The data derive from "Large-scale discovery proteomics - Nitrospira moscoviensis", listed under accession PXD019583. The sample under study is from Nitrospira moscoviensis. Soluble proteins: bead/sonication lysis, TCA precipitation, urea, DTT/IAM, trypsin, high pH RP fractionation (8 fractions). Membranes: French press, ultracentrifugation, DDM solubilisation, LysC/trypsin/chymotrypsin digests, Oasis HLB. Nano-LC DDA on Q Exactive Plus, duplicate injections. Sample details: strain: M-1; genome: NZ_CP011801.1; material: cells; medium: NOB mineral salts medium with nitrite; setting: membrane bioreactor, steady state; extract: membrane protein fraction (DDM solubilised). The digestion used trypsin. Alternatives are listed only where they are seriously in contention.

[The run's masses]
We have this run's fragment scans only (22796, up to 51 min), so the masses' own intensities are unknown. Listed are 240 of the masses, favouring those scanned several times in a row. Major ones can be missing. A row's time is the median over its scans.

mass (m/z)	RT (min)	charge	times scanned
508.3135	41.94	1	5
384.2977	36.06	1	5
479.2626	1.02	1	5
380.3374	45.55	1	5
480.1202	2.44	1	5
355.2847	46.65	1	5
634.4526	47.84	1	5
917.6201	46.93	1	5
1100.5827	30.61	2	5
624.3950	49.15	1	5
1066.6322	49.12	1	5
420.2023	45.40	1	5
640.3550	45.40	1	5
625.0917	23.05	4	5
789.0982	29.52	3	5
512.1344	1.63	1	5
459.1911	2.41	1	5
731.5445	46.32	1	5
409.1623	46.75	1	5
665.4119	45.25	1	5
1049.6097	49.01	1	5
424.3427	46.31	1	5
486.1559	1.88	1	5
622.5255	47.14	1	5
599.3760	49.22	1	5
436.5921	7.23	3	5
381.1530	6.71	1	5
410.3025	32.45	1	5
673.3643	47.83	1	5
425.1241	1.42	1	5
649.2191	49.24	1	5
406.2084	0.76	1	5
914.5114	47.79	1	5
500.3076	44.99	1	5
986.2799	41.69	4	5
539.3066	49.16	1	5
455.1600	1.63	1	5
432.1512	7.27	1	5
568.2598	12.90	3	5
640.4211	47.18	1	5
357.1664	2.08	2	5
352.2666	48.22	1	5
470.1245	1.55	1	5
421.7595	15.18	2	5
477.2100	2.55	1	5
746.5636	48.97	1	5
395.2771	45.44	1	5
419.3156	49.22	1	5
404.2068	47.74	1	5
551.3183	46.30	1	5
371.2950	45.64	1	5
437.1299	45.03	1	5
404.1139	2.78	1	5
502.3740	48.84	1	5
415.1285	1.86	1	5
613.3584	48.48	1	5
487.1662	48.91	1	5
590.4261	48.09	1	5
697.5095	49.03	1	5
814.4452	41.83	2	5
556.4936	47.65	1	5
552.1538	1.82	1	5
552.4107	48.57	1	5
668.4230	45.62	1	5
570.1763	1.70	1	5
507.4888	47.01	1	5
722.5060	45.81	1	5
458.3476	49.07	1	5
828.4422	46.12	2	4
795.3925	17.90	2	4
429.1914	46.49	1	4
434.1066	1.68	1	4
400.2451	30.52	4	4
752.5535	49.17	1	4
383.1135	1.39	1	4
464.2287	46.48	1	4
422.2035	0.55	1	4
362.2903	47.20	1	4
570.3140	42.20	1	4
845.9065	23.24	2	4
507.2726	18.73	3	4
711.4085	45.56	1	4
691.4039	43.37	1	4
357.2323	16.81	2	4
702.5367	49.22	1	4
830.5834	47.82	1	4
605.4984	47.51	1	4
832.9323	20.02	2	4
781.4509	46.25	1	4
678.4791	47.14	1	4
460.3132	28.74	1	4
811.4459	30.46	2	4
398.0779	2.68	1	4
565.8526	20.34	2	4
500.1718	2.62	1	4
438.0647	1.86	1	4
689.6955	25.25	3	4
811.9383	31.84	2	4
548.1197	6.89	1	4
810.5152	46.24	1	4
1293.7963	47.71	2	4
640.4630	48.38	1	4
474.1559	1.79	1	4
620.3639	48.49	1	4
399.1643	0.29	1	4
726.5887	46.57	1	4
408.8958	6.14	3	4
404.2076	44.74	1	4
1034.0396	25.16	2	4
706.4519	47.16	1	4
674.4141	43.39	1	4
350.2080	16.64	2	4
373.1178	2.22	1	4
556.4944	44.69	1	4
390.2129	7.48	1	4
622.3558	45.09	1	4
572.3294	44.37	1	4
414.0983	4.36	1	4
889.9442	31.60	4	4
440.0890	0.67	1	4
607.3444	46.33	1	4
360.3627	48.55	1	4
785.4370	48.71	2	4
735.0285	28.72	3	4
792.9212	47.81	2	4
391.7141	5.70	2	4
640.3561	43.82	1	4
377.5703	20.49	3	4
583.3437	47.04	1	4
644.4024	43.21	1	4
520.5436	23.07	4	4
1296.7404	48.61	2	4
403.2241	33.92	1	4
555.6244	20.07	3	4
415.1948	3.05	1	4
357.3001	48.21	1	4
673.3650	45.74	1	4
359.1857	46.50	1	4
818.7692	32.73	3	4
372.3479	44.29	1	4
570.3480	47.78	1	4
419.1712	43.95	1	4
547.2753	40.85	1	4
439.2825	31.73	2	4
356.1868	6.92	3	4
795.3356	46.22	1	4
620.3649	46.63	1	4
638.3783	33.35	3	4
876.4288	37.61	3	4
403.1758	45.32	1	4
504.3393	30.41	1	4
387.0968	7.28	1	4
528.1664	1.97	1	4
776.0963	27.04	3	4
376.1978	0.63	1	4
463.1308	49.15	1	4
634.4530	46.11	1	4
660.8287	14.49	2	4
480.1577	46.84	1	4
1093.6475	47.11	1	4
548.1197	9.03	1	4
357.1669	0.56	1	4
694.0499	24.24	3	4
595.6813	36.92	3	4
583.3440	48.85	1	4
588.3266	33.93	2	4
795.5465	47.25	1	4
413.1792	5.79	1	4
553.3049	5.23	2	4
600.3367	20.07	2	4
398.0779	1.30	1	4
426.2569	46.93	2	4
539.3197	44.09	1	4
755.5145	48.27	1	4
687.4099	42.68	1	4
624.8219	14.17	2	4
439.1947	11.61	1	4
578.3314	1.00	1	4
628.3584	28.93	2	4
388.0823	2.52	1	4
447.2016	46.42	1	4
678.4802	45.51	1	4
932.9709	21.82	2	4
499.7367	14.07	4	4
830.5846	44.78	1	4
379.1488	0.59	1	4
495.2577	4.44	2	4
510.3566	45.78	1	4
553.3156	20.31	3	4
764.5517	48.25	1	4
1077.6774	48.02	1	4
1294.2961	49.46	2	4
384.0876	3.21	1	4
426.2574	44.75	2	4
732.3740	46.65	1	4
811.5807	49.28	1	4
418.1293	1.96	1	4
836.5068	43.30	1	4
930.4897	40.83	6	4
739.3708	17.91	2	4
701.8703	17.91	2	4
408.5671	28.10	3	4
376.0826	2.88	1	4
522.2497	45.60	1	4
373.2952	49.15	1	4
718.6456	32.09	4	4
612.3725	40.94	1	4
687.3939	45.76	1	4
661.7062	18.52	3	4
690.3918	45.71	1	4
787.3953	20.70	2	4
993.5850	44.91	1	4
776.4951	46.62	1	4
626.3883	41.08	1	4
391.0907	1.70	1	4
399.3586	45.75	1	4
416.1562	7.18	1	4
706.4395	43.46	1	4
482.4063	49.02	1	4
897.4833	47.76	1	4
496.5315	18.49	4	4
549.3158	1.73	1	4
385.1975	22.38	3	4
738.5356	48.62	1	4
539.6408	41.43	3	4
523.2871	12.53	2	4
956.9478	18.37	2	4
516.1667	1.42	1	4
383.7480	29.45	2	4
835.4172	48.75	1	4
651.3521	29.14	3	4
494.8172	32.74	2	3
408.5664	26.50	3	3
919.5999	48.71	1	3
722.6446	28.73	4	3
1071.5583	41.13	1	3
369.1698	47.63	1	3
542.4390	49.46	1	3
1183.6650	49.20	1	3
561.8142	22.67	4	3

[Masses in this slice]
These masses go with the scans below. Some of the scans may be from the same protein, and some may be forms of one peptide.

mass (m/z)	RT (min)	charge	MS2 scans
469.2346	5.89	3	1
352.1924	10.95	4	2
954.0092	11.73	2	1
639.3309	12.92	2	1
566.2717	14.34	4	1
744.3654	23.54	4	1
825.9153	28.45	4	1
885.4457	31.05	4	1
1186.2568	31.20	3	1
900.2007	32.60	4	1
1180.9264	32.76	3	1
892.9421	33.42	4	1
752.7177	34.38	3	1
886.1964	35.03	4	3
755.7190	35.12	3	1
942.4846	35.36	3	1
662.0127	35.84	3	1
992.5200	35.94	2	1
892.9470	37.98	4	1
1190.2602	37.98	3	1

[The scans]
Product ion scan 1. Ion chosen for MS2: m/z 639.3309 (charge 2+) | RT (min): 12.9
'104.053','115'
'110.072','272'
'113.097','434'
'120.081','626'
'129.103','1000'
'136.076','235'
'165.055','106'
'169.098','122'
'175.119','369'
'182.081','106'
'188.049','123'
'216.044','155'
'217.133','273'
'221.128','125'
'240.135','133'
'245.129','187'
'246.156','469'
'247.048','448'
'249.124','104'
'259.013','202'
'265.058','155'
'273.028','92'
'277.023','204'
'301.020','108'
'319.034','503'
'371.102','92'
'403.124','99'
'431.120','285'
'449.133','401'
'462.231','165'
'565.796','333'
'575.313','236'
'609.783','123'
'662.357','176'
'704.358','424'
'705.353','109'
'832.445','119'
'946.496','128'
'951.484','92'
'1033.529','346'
Peak annotations: 175.119 [y1+ +R]; 246.156 [y2+ +A]; 462.231 [y4+ +SE]; 575.313 [y5+ +L]; 704.358 [y6+ +E]; 946.496 [y8+ +NK]; 1033.529 [y9+ +S]; 565.796 [y10++ +P]; 245.129 [b2+ +FP]; 217.133 [a2+]; 120.081 [immonium F]
Likeliest peptide: FPSNKELSEAR, 99%

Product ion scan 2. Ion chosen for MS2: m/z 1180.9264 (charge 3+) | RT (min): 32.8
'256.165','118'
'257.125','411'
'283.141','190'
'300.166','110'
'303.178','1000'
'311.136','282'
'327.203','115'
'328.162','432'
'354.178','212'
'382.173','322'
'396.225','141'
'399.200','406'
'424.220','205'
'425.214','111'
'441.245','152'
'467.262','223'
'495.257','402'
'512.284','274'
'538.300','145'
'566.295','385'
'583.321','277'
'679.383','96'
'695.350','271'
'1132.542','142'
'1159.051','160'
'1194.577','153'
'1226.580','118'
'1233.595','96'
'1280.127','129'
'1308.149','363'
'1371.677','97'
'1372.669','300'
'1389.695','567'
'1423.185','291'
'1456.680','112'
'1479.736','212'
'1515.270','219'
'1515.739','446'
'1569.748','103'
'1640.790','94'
Peak annotations: 303.178 [y3+ +AGR]; 1132.542 [y11+]; 1389.695 [y13+ +TR]; 695.350 [y13++]; 1159.051 [y22++]; 1194.577 [y23++ +A]; 1308.149 [y26++ +GGL]; 1372.669 [y27++ +E]; 1423.185 [y28++ +T]; 1479.736 [y29++ +L]; 257.125 [b3+ +AAN]; 328.162 [b4+ +A]; 399.200 [b5+ +A]; 512.284 [b6+ +L]; 583.321 [b7+ +A]; 1371.677 [y13-H2O+]; 311.136 [b4-NH3+]; 382.173 [b5-NH3+]; 495.257 [b6-NH3+]; 566.295 [b7-NH3+]; 679.383 [b8-NH3+]; 300.166 [a4+]; 256.165 [int(AAL)]; 327.203 [int(AALA)]
Likeliest peptide: AANAALALTEGGLAAAEIHGYADTRPVMANTTDAGR, 90%

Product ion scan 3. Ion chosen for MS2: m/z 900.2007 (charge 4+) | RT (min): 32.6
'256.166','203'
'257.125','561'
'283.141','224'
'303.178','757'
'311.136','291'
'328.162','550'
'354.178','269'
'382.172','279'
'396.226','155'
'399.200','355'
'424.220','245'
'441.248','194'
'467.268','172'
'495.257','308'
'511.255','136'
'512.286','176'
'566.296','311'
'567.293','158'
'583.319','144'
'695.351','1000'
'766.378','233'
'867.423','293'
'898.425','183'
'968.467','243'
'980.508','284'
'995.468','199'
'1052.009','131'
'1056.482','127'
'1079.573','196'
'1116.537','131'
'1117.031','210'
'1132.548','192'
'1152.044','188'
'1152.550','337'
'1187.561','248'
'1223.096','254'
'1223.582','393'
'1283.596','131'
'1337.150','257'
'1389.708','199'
Peak annotations: 303.178 [y3+ +AGR]; 1132.548 [y11+]; 1389.708 [y13+ +TR]; 695.351 [y13++]; 898.425 [y17++]; 995.468 [y18++ +H[Carbamidomethyl]]; 1052.009 [y19++ +I]; 1116.537 [y20++ +E]; 1152.044 [y21++ +A]; 1187.561 [y22++ +A]; 1223.096 [y23++ +A]; 257.125 [b3+ +AAN]; 328.162 [b4+ +A]; 399.200 [b5+ +A]; 512.286 [b6+ +L]; 583.319 [b7+ +A]; 311.136 [b4-NH3+]; 382.172 [b5-NH3+]; 495.257 [b6-NH3+]; 566.296 [b7-NH3+]; 256.166 [int(AAL)]; 1117.031 [y20++ isotope]; 1152.550 [y21++ isotope]
Likeliest peptide: AANAALALTEGGLAAAEIH[Carbamidomethyl]GYADTRPVMANTTDAGR, 35%; or other, 65%

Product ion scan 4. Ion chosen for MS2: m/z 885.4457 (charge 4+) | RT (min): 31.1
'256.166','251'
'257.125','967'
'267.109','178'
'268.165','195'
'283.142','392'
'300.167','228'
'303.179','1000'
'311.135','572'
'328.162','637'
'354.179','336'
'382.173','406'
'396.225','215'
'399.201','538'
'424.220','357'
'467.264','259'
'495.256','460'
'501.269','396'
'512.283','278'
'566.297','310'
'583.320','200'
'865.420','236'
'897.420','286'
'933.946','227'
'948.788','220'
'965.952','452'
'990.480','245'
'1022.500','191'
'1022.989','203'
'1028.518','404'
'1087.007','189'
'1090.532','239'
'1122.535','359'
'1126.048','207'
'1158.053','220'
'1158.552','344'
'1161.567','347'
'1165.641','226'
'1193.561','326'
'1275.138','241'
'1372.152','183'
Peak annotations: 303.179 [y3+ +AGR]; 897.420 [y17++]; 965.952 [y18++ +H]; 1022.500 [y19++ +I]; 1087.007 [y20++ +E]; 1122.535 [y21++ +A]; 1158.053 [y22++ +A]; 1193.561 [y23++ +A]; 257.125 [b3+ +AAN]; 328.162 [b4+ +A]; 399.201 [b5+ +A]; 512.283 [b6+ +L]; 583.320 [b7+ +A]; 865.420 [y17-CH4SO++]; 933.946 [y18-CH4SO++]; 1090.532 [y21-CH4SO++]; 1126.048 [y22-CH4SO++]; 1161.567 [y23-CH4SO++]; 311.135 [b4-NH3+]; 382.173 [b5-NH3+]; 495.256 [b6-NH3+]; 566.297 [b7-NH3+]; 300.167 [a4+]; 256.166 [int(AAL)]; 1158.552 [y22++ isotope]
Likeliest peptide: AANAALALTEGGLAAAEIHGYADTRPVM[Oxidation]ANTTD[Dehydrated]AGR, 10%; or AANAALALTEGGLAAAEIHGYAD[Dehydrated]TRPVM[Oxidation]ANTTDAGR, 10%; or AANAALALTEGGLAAAEIHGYADTRPVM[Oxidation]ANT[Dehydrated]TDAGR, 5%; or AANAALALTEGGLAAAEIHGYADTRPVM[Oxidation]ANTT[Dehydrated]DAGR, 5%; or other, 70%
The doubt is over which residue is modified.

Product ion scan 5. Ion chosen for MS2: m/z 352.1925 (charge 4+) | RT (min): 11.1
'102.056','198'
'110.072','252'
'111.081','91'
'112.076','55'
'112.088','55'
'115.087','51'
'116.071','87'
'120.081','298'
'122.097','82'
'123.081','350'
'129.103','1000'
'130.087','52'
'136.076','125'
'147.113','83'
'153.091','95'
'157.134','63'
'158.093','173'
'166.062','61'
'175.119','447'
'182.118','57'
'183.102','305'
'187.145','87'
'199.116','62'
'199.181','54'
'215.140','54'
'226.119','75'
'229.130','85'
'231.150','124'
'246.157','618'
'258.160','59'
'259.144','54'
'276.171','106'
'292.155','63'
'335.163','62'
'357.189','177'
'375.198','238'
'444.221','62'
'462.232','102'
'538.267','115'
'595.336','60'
Against scan 1, this peptide measures about 128.09 Da heavier. Shared peaks include that scan's y1+, y2+ and y4+.
Peak annotations: 175.119 [y1+ +R]; 246.157 [y2+ +A]; 375.198 [y3+ +E]; 462.232 [y4+ +S]; 276.171 [b2+ +KF]; 158.093 [y1-NH3+]; 229.130 [y2-NH3+]; 357.189 [y3-H2O+]; 444.221 [y4-H2O+]; 258.160 [b2-H2O+]; 259.144 [b2-NH3+]; 102.056 [immonium E]; 112.088 [immonium R-NH3]; 120.081 [immonium F]
Likeliest peptide: KFPSNKELSEAR, 90%

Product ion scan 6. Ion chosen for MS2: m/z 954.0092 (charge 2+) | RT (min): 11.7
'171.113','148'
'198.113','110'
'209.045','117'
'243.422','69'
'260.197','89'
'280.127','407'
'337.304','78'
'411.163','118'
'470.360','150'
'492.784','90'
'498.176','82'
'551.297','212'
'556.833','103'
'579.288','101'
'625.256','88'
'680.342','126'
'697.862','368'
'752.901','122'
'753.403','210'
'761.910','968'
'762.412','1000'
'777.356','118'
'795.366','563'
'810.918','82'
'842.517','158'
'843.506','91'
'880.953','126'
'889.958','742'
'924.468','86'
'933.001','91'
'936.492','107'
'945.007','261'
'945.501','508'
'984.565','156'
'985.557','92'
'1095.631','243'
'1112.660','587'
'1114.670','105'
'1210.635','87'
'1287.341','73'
Peak annotations: 260.197 [y2+ +LK]; 842.517 [y7+]; 1112.660 [y9+ +NR]; 556.833 [y9++]; 761.910 [y13++]; 171.113 [b2+ +VA]; 579.288 [b6+]; 680.342 [b7+ +T]; 795.366 [b8+ +D]; 880.953 [b16++]; 1095.631 [y9-NH3+]; 1210.635 [y10-NH3+]; 752.901 [y13-H2O++]; 753.403 [y13-NH3++]; 810.918 [y14-NH3++]; 777.356 [b8-H2O+]; 551.297 [a6+]; 945.007 [p-H2O++]; 945.501 [p-NH3++]; 411.163 [int(DGHT)]; 762.412 [y13++ isotope]
Likeliest peptide: VAVDGHTDNRPIRSELK, 99%

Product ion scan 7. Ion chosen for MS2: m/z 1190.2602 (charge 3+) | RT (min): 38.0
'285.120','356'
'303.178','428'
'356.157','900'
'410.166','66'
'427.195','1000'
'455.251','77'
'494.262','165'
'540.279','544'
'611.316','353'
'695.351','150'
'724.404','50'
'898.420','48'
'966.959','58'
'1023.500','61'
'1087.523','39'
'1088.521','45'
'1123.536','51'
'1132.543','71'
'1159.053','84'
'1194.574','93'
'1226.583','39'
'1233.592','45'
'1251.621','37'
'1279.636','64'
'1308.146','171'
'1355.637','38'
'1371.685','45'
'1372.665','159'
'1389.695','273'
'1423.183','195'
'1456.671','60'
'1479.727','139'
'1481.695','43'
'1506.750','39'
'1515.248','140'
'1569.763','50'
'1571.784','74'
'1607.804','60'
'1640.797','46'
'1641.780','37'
Against scan 2, this peptide measures about 28.00 Da heavier. Recurring here: scan 2's y13+, y13++, y22++, y23++, y26++, y27++, y28++ and y29++. Shifted by that mass: that scan's b3+ to 285.120, b4+ to 356.157, b5+ to 427.195, b6+ to 540.279, b7+ to 611.316.
Peak annotations: 303.178 [y3+ +AGR]; 1132.543 [y11+]; 1389.695 [y13+ +TR]; 695.351 [y13++]; 898.420 [y17++]; 966.959 [y18++ +H]; 1023.500 [y19++ +I]; 1123.536 [y21++ +AE]; 1159.053 [y22++ +A]; 1194.574 [y23++ +A]; 1279.636 [y25++ +GL]; 1308.146 [y26++ +G]; 1372.665 [y27++ +E]; 1423.183 [y28++ +T]; 1479.727 [y29++ +L]; 1515.248 [y30++ +A]; 1571.784 [y31++ +L]; 285.120 [b3+ +[Formyl]-AAN]; 356.157 [b4+ +A]; 427.195 [b5+ +A]; 540.279 [b6+ +L]; 611.316 [b7+ +A]; 724.404 [b8+ +L]; 1371.685 [y13-H2O+]; 410.166 [b5-NH3+]; 1506.750 [b17-NH3+]
Likeliest peptide: [Formyl]-AANAALALTEGGLAAAEIHGYADTRPVMANTTDAGR, 90%

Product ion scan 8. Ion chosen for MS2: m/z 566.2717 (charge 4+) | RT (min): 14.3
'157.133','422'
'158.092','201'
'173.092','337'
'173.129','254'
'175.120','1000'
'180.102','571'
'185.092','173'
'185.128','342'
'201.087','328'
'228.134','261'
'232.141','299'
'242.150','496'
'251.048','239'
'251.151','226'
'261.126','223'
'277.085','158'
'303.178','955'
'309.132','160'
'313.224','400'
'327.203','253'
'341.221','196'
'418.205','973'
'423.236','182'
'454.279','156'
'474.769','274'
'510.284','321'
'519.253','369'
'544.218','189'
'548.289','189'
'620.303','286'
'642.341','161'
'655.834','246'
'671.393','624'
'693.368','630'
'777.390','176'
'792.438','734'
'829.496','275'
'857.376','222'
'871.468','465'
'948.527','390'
Peak annotations: 175.120 [y1+ +R]; 232.141 [y2+ +G]; 303.178 [y3+ +A]; 418.205 [y4+ +D]; 519.253 [y5+ +T]; 620.303 [y6+ +T]; 201.087 [b2+ +AE]; 857.376 [b8+]; 655.834 [b12++]; 158.092 [y1-NH3+]; 173.092 [a2+]; 454.279 [int(TRPV)]
Likeliest peptide: AEIHGYADTRPVM[Oxidation]ANTTDAGR, 90%

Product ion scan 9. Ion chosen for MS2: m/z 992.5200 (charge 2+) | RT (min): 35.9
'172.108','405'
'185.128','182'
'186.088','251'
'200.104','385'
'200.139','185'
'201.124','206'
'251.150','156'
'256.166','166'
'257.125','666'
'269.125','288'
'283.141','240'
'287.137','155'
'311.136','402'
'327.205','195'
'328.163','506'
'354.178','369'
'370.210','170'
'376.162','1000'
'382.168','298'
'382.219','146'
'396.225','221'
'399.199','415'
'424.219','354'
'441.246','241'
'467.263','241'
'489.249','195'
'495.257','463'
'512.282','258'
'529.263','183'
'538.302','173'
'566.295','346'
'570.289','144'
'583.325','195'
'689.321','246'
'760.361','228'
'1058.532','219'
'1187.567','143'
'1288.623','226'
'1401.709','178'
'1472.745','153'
Relative to scan 2, this peptide measures about 1556.73 Da lighter. Shared peaks include scan 2's b3+, b4+, b5+, b6+ and b7+.
Peak annotations: 376.162 [y3+ +HGY]; 489.249 [y4+ +I]; 689.321 [y6+ +AE]; 760.361 [y7+ +A]; 1058.532 [y11+]; 1187.567 [y12+ +E]; 1288.623 [y13+ +T]; 1401.709 [y14+ +L]; 1472.745 [y15+ +A]; 257.125 [b3+ +AAN]; 328.163 [b4+ +A]; 399.199 [b5+ +A]; 512.282 [b6+ +L]; 583.325 [b7+ +A]; 311.136 [b4-NH3+]; 382.168 [b5-NH3+]; 495.257 [b6-NH3+]; 566.295 [b7-NH3+]; 185.128 [int(AL)]; 186.088 [int(AN)]; 251.150 [int(IH)]; 256.166 [int(AAL)]; 327.205 [int(AALA)]; 370.210 [int(NAAL)]
Likeliest peptide: AANAALALTEGGLAAAEIHGY, 90%

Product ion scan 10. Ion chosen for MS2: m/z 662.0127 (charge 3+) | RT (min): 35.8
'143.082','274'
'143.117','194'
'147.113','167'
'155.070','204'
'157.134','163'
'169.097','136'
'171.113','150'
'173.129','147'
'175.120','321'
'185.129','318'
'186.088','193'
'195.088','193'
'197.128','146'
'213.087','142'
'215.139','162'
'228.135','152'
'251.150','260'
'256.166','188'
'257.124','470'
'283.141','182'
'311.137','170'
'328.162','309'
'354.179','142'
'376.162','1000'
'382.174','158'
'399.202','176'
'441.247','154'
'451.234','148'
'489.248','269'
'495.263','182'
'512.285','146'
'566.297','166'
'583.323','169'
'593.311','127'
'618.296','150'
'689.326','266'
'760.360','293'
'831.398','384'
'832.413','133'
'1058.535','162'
Same neutral mass as scan 9, at another charge and at about the same time. Shared peaks include scan 9's b5+, b6+, b7+, y3+, y4+, y6+, y7+ and y11+.
Peak annotations: 376.162 [y3+ +HGY]; 489.248 [y4+ +I]; 618.296 [y5+ +E]; 689.326 [y6+ +A]; 760.360 [y7+ +A]; 831.398 [y8+ +A]; 1058.535 [y11+ +GGL]; 143.082 [b2+ +AA]; 257.124 [b3+ +N]; 328.162 [b4+ +A]; 399.202 [b5+ +A]; 512.285 [b6+ +L]; 583.323 [b7+ +A]; 311.137 [b4-NH3+]; 382.174 [b5-NH3+]; 495.263 [b6-NH3+]; 566.297 [b7-NH3+]; 143.117 [int(GL-CO)]; 157.134 [int(AL-CO)]; 171.113 [int(GL)]; 185.129 [int(AL)]; 186.088 [int(AN)]; 195.088 [int(HG)]; 197.128 [int(LT-H2O)]; 215.139 [int(LT)]; 228.135 [int(GGL)]; 251.150 [int(IH)]; 256.166 [int(AAL)]; 451.234 [int(AEIH)]
Likeliest peptide: AANAALALTEGGLAAAEIHGY, 99%

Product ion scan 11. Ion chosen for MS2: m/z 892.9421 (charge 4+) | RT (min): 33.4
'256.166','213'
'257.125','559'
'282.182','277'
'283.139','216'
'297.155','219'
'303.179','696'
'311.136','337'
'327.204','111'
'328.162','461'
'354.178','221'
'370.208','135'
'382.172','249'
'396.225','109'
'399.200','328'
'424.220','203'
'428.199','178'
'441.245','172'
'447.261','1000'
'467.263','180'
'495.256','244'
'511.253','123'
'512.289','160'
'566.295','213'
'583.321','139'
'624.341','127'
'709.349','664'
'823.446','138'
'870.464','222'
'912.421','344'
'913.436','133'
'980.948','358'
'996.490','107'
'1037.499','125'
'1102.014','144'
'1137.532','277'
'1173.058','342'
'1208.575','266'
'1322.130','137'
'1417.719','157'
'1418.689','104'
Peak annotations: 303.179 [y3+ +AGR]; 709.349 [y13++]; 912.421 [y17++]; 980.948 [y18++ +H]; 1037.499 [y19++ +I]; 1102.014 [y20++ +E]; 1137.532 [y21++ +A]; 1173.058 [y22++ +A]; 1208.575 [y23++ +A]; 1322.130 [y26++ +GGL]; 257.125 [b3+ +AAN]; 328.162 [b4+ +A]; 399.200 [b5+ +A]; 512.289 [b6+ +L]; 583.321 [b7+ +A]; 311.136 [b4-NH3+]; 382.172 [b5-NH3+]; 495.256 [b6-NH3+]; 566.295 [b7-NH3+]; 256.166 [int(AAL)]; 327.204 [int(AALA)]; 370.208 [int(NAAL)]
Likeliest peptide: AANAALALTEGGLAAAEIHGYADTRPVMANT[Formyl]TDAGR, 10%; or AANAALALTEGGLAAAEIHGYADT[Formyl]RPVMANTTDAGR, 10%; or AANAALALTEGGLAAAEIHGYADTRPVMANTT[Formyl]DAGR, 10%; or other, 70%
The doubt is over which residue is modified.

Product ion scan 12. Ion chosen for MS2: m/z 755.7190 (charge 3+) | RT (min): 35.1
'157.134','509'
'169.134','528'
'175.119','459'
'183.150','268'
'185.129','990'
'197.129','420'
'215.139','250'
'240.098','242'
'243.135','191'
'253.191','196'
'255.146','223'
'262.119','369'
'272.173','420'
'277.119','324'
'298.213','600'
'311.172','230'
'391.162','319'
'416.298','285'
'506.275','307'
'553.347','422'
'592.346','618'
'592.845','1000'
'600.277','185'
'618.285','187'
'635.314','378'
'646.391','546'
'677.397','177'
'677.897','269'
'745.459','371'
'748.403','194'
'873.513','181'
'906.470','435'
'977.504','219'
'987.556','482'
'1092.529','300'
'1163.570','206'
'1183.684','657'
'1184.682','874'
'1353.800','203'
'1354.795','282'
Peak annotations: no assignments
Likeliest peptide: no peptide assigned

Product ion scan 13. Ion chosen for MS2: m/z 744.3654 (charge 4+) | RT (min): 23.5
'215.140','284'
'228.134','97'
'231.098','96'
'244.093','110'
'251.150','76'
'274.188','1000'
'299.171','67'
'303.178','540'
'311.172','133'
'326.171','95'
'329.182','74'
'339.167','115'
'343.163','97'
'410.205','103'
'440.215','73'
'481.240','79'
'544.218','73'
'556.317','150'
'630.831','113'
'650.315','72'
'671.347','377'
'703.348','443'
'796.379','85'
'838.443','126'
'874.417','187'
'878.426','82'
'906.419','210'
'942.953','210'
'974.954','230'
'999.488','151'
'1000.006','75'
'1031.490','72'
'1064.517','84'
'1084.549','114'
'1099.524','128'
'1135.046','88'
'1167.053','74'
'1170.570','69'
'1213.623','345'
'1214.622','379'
Peak annotations: 303.178 [y3+ +AGR]; 703.348 [y13++]; 796.379 [y15++ +AD]; 906.419 [y17++ +GY]; 974.954 [y18++ +H]; 1031.490 [y19++ +I]; 1167.053 [y22++ +AAE]; 215.140 [b2+ +LT]; 671.347 [y13-CH4SO++]; 942.953 [y18-CH4SO++]; 326.171 [b3-H2O+]; 440.215 [b5-H2O+]; 228.134 [int(GGL)]; 244.093 [int(EGG)]; 299.171 [int(GGLA)]; 343.163 [int(AAAE)]
Likeliest peptide: LTEGGLAAAEIHGYADTRPVM[Oxidation]ANTTDAGR, 90%

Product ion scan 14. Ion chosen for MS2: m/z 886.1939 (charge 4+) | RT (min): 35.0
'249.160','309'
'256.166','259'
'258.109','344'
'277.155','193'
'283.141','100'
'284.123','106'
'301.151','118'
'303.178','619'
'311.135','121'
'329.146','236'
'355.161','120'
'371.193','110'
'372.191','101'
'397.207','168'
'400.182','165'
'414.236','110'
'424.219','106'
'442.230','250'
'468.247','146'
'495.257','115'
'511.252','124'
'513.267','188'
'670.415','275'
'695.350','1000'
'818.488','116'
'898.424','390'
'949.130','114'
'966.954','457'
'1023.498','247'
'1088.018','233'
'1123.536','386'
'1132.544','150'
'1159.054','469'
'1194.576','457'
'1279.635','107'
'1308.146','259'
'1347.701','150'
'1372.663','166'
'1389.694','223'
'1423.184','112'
Relative to scan 2, the neutral mass is about 0.99 Da heavier. Recurring here: scan 2's y11+, y13+, y13++, y22++, y23++, y26++, y27++ and y28++. Shifted by that mass: that scan's b3+ to 258.109, b4+ to 329.146, b5+ to 400.182, b6+ to 513.267.
Peak annotations: 303.178 [y3+ +AGR]; 1132.544 [y11+]; 1389.694 [y13+ +TR]; 695.350 [y13++]; 898.424 [y17++]; 966.954 [y18++ +H]; 1023.498 [y19++ +I]; 1088.018 [y20++ +E]; 1123.536 [y21++ +A]; 1159.054 [y22++ +A]; 1194.576 [y23++ +A]; 1279.635 [y25++ +GL]; 1308.146 [y26++ +G]; 1372.663 [y27++ +E]; 1423.184 [y28++ +T]; 949.130 [y28+++]; 258.109 [b3+ +AAN[Deamidated]]; 329.146 [b4+ +A]; 400.182 [b5+ +A]; 513.267 [b6+ +L]; 311.135 [b4-H2O+]; 495.257 [b6-H2O+]; 301.151 [a4+]; 372.191 [a5+]; 256.166 [int(AAL)]; 371.193 [int(N[Deamidated]AAL)]
Likeliest peptide: AAN[Deamidated]AALALTEGGLAAAEIHGYADTRPVMANTTDAGR, 95%

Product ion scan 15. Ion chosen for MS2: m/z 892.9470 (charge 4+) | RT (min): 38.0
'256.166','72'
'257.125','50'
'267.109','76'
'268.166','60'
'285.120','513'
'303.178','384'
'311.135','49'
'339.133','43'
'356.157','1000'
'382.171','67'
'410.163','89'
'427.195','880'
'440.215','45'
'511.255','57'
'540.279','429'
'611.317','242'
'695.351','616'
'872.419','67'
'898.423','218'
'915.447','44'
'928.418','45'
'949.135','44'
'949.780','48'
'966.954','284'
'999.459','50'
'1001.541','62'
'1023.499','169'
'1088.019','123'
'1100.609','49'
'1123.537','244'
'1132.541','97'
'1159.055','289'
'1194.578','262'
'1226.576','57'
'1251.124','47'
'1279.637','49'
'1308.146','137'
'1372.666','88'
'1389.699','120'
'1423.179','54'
The same neutral mass as scan 7, at another charge and at about the same time. Shared peaks include that scan's y19++, y21++, y22++, y23++, y25++, y26++, y27++ and y28++.
Peak annotations: 303.178 [y3+ +AGR]; 1132.541 [y11+]; 1389.699 [y13+ +TR]; 695.351 [y13++]; 898.423 [y17++]; 966.954 [y18++ +H]; 1023.499 [y19++ +I]; 1088.019 [y20++ +E]; 1123.537 [y21++ +A]; 1159.055 [y22++ +A]; 1194.578 [y23++ +A]; 1251.124 [y24++ +L]; 1279.637 [y25++ +G]; 1308.146 [y26++ +G]; 872.419 [y26+++]; 1372.666 [y27++ +E]; 915.447 [y27+++]; 1423.179 [y28++ +T]; 949.135 [y28+++]; 285.120 [b3+ +[Formyl]-AAN]; 356.157 [b4+ +A]; 427.195 [b5+ +A]; 540.279 [b6+ +L]; 611.317 [b7+ +A]; 267.109 [b3-H2O+]; 339.133 [b4-NH3+]; 410.163 [b5-NH3+]; 257.125 [a3+]; 256.166 [int(AAL)]
Likeliest peptide: [Formyl]-AANAALALTEGGLAAAEIHGYADTRPVMANTTDAGR, 90%

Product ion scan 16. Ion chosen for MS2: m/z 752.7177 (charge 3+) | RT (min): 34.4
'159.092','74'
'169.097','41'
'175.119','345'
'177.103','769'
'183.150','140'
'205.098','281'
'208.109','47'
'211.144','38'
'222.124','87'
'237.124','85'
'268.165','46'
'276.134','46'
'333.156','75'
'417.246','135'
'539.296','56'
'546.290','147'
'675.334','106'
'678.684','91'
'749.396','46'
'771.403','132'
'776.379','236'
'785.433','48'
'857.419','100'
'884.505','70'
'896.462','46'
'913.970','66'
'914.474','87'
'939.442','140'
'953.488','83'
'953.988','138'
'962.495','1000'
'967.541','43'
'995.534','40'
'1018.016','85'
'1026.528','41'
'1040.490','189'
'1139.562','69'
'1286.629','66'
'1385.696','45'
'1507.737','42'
Peak annotations: 175.119 [y1+ +R]; 417.246 [y3+ +LE]; 546.290 [y4+ +E]; 675.334 [y5+ +E]; 776.379 [y6+ +T]; 939.442 [y7+ +Y]; 1040.490 [y8+ +T]; 1139.562 [y9+ +V]; 1286.629 [y10+ +F]; 1385.696 [y11+ +V]; 771.403 [y12++ +R]; 913.970 [y15++ +LGD]; 962.495 [y16++ +P]; 1026.528 [y17++ +Q]; 205.098 [b2+ +GF]; 333.156 [b3+ +Q]; 953.988 [y16-NH3++]; 1018.016 [y17-NH3++]; 953.488 [b9-NH3+]; 177.103 [a2+]; 183.150 [int(PL-CO)]; 211.144 [int(PL)]; 268.165 [int(PLG)]; 276.134 [int(FQ)]; 539.296 [int(PLGDR)]; 914.474 [y15++ isotope]
Likeliest peptide: GFQPLGDRVFVTYTEELER, 99%

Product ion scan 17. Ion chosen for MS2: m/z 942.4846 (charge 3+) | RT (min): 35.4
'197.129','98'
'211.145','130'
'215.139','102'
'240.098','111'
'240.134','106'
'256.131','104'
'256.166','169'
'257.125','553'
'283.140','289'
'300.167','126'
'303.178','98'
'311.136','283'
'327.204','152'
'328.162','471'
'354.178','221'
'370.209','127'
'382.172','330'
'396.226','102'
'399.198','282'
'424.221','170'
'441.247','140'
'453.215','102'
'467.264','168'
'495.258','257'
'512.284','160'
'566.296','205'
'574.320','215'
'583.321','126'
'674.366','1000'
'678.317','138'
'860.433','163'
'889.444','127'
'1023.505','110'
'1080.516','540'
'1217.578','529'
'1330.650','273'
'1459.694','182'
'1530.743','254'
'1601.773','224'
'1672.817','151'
Compared with scan 2, the neutral mass is about 715.33 Da lighter. Shared peaks include scan 2's b3+, b4+, b5+, b6+ and b7+. Moved by the same mass: that scan's y13+ to 674.366 (y6+ here).
Peak annotations: 674.366 [y6+]; 860.433 [y8+ +AD]; 1023.505 [y9+ +Y]; 1080.516 [y10+ +G]; 1217.578 [y11+ +H]; 1330.650 [y12+ +I]; 1459.694 [y13+ +E]; 1530.743 [y14+ +A]; 1601.773 [y15+ +A]; 1672.817 [y16+ +A]; 257.125 [b3+ +AAN]; 328.162 [b4+ +A]; 399.198 [b5+ +A]; 512.284 [b6+ +L]; 583.321 [b7+ +A]; 240.098 [b3-NH3+]; 311.136 [b4-NH3+]; 382.172 [b5-NH3+]; 495.258 [b6-NH3+]; 566.296 [b7-NH3+]; 300.167 [a4+]; 197.129 [int(PV)]; 215.139 [int(LT)]; 256.166 [int(AAL)]; 327.204 [int(AALA)]; 370.209 [int(NAAL)]
Likeliest peptide: AANAALALTEGGLAAAEIHGYADTRPVMA, 99%

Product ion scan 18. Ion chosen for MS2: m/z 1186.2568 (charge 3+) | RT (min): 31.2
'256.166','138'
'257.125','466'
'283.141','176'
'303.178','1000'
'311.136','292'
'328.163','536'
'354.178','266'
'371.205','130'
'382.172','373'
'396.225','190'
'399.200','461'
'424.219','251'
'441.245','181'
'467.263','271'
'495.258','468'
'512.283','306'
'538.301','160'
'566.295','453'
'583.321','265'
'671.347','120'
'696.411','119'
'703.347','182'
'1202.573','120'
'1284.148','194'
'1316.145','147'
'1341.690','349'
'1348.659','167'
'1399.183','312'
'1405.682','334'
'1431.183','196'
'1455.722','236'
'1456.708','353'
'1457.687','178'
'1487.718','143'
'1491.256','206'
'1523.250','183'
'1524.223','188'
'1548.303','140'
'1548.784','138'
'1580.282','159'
Against scan 2, the neutral mass is about 15.99 Da heavier. The peaks in common include that scan's b3+, b4+, b5+, b6+, b7+ and y3+. Shifted by that mass, divided by the ion's charge: that scan's y13+ to 1405.682, y13++ to 703.347, y23++ to 1202.573, y26++ to 1316.145, y28++ to 1431.183.
Peak annotations: 303.178 [y3+ +AGR]; 1405.682 [y13+]; 703.347 [y13++]; 1202.573 [y23++]; 1316.145 [y26++ +GGL]; 1431.183 [y28++ +TE]; 1487.718 [y29++ +L]; 1523.250 [y30++ +A]; 257.125 [b3+ +AAN]; 328.163 [b4+ +A]; 399.200 [b5+ +A]; 512.283 [b6+ +L]; 583.321 [b7+ +A]; 696.411 [b8+ +L]; 1341.690 [y13-CH4SO+]; 671.347 [y13-CH4SO++]; 1399.183 [y28-CH4SO++]; 1455.722 [y29-CH4SO++]; 311.136 [b4-NH3+]; 382.172 [b5-NH3+]; 495.258 [b6-NH3+]; 566.295 [b7-NH3+]; 371.205 [a5+]; 256.166 [int(AAL)]
Likeliest peptide: AANAALALTEGGLAAAEIHGYADTRPVM[Oxidation]ANTTDAGR, 90%

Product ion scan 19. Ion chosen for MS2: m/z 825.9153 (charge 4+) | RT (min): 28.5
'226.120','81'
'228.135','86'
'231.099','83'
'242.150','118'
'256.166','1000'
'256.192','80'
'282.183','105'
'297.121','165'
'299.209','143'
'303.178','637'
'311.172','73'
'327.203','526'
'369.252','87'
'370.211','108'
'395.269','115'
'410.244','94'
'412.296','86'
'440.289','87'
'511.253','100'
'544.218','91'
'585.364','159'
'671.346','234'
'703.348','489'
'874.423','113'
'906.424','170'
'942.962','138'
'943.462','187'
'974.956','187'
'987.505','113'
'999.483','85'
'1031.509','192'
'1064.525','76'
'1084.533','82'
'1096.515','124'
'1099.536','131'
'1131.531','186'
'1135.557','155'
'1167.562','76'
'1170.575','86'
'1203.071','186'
Against scan 18, the neutral mass is about 256.12 Da lighter. The peaks in common include scan 18's y3+ and y13++. Shifted by that mass: scan 18's b6+ to 256.166 (b3+ here), b7+ to 327.203 (b4+ here), b8+ to 440.289 (b5+ here).
Peak annotations: 303.178 [y3+ +AGR]; 703.348 [y13++]; 906.424 [y17++]; 974.956 [y18++ +H]; 1131.531 [y21++ +AEI]; 256.166 [b3+ +AAL]; 327.203 [b4+ +A]; 440.289 [b5+ +L]; 671.346 [y13-CH4SO++]; 874.423 [y17-CH4SO++]; 1099.536 [y21-CH4SO++]; 299.209 [a4+]; 412.296 [a5+]; 228.135 [int(GGL)]; 231.099 [int(TE)]; 242.150 [int(GLA)]; 369.252 [int(ALAL)]
Likeliest peptide: AALALTEGGLAAAEIHGYADTRPVM[Oxidation]ANTTDAGR, 90%

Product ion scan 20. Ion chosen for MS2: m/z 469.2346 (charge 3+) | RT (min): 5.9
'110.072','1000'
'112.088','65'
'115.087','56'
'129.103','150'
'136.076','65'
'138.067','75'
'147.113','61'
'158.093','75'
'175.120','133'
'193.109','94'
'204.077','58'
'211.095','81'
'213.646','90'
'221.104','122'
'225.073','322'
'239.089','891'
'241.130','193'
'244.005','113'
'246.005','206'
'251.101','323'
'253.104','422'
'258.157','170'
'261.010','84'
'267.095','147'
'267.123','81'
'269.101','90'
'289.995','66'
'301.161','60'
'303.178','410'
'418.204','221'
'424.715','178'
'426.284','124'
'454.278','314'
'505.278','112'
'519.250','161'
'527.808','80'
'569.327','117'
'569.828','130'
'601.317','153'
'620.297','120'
Compared with scan 8, this peptide measures about 856.38 Da lighter. Shared peaks include that scan's y1+, y3+, y4+, y5+ and y6+.
Peak annotations: 175.120 [y1+ +R]; 303.178 [y3+ +AG]; 418.204 [y4+ +D]; 519.250 [y5+ +T]; 620.297 [y6+ +T]; 258.157 [b2+ +TR]; 454.278 [b4+ +PV]; 601.317 [b5+ +M[Oxidation]]; 301.161 [b5++]; 158.093 [y1-NH3+]; 241.130 [b2-NH3+]; 426.284 [a4+]; 112.088 [immonium R-NH3]
Likeliest peptide: TRPVM[Oxidation]ANTTDAGR, 99%

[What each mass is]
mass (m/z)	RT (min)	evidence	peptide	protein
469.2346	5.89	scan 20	TRPVM[Oxidation]ANTTDAGR	Putative Outer membrane protein, OmpA/MotB family (A0A0K2G6R5)
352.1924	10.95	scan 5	KFPSNKELSEAR	Putative Outer membrane protein, OmpA/MotB family (A0A0K2G6R5)
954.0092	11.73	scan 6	VAVDGHTDNRPIRSELK	Putative Outer membrane protein, OmpA/MotB family (A0A0K2G6R5)
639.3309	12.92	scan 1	FPSNKELSEAR	Putative Outer membrane protein, OmpA/MotB family (A0A0K2G6R5)
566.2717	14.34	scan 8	AEIHGYADTRPVM[Oxidation]ANTTDAGR	Putative Outer membrane protein, OmpA/MotB family (A0A0K2G6R5)
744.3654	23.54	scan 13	LTEGGLAAAEIHGYADTRPVM[Oxidation]ANTTDAGR	Putative Outer membrane protein, OmpA/MotB family (A0A0K2G6R5)
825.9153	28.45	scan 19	AALALTEGGLAAAEIHGYADTRPVM[Oxidation]ANTTDAGR	Putative Outer membrane protein, OmpA/MotB family (A0A0K2G6R5)
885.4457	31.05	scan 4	AANAALALTEGGLAAAEIHGYADTRPVM[Oxidation]ANTTD[Dehydrated]AGR (only a guess)	Putative Outer membrane protein, OmpA/MotB family (A0A0K2G6R5), if the peptide is right
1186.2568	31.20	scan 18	AANAALALTEGGLAAAEIHGYADTRPVM[Oxidation]ANTTDAGR	Putative Outer membrane protein, OmpA/MotB family (A0A0K2G6R5)
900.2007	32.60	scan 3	AANAALALTEGGLAAAEIH[Carbamidomethyl]GYADTRPVMANTTDAGR (only a guess)	Putative Outer membrane protein, OmpA/MotB family (A0A0K2G6R5), if the peptide is right
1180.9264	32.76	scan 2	AANAALALTEGGLAAAEIHGYADTRPVMANTTDAGR	Putative Outer membrane protein, OmpA/MotB family (A0A0K2G6R5)
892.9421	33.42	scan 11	AANAALALTEGGLAAAEIHGYADTRPVMANT[Formyl]TDAGR (only a guess)	Putative Outer membrane protein, OmpA/MotB family (A0A0K2G6R5), if the peptide is right
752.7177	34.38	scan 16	GFQPLGDRVFVTYTEELER	groS
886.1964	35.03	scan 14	AAN[Deamidated]AALALTEGGLAAAEIHGYADTRPVMANTTDAGR	Putative Outer membrane protein, OmpA/MotB family (A0A0K2G6R5)
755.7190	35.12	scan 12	unlabelled	-
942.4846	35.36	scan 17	AANAALALTEGGLAAAEIHGYADTRPVMA	Putative Outer membrane protein, OmpA/MotB family (A0A0K2G6R5)
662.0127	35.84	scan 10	AANAALALTEGGLAAAEIHGY	Putative Outer membrane protein, OmpA/MotB family (A0A0K2G6R5)
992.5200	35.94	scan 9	AANAALALTEGGLAAAEIHGY	Putative Outer membrane protein, OmpA/MotB family (A0A0K2G6R5)
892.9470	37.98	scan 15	[Formyl]-AANAALALTEGGLAAAEIHGYADTRPVMANTTDAGR	Putative Outer membrane protein, OmpA/MotB family (A0A0K2G6R5)
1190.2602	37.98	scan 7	[Formyl]-AANAALALTEGGLAAAEIHGYADTRPVMANTTDAGR	Putative Outer membrane protein, OmpA/MotB family (A0A0K2G6R5)

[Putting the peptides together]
- Scans 1, 2, 5, 6, 7, 8, 9, 10, 13, 14, 15, 17, 18, 19 and 20: 10 peptides of Putative Outer membrane protein, OmpA/MotB family (NITMOv2_0198, A0A0K2G6R5). These scans cover residues 338-354 and 356-403 of its 415 residues. Scans 3, 4 and 11 may belong here too.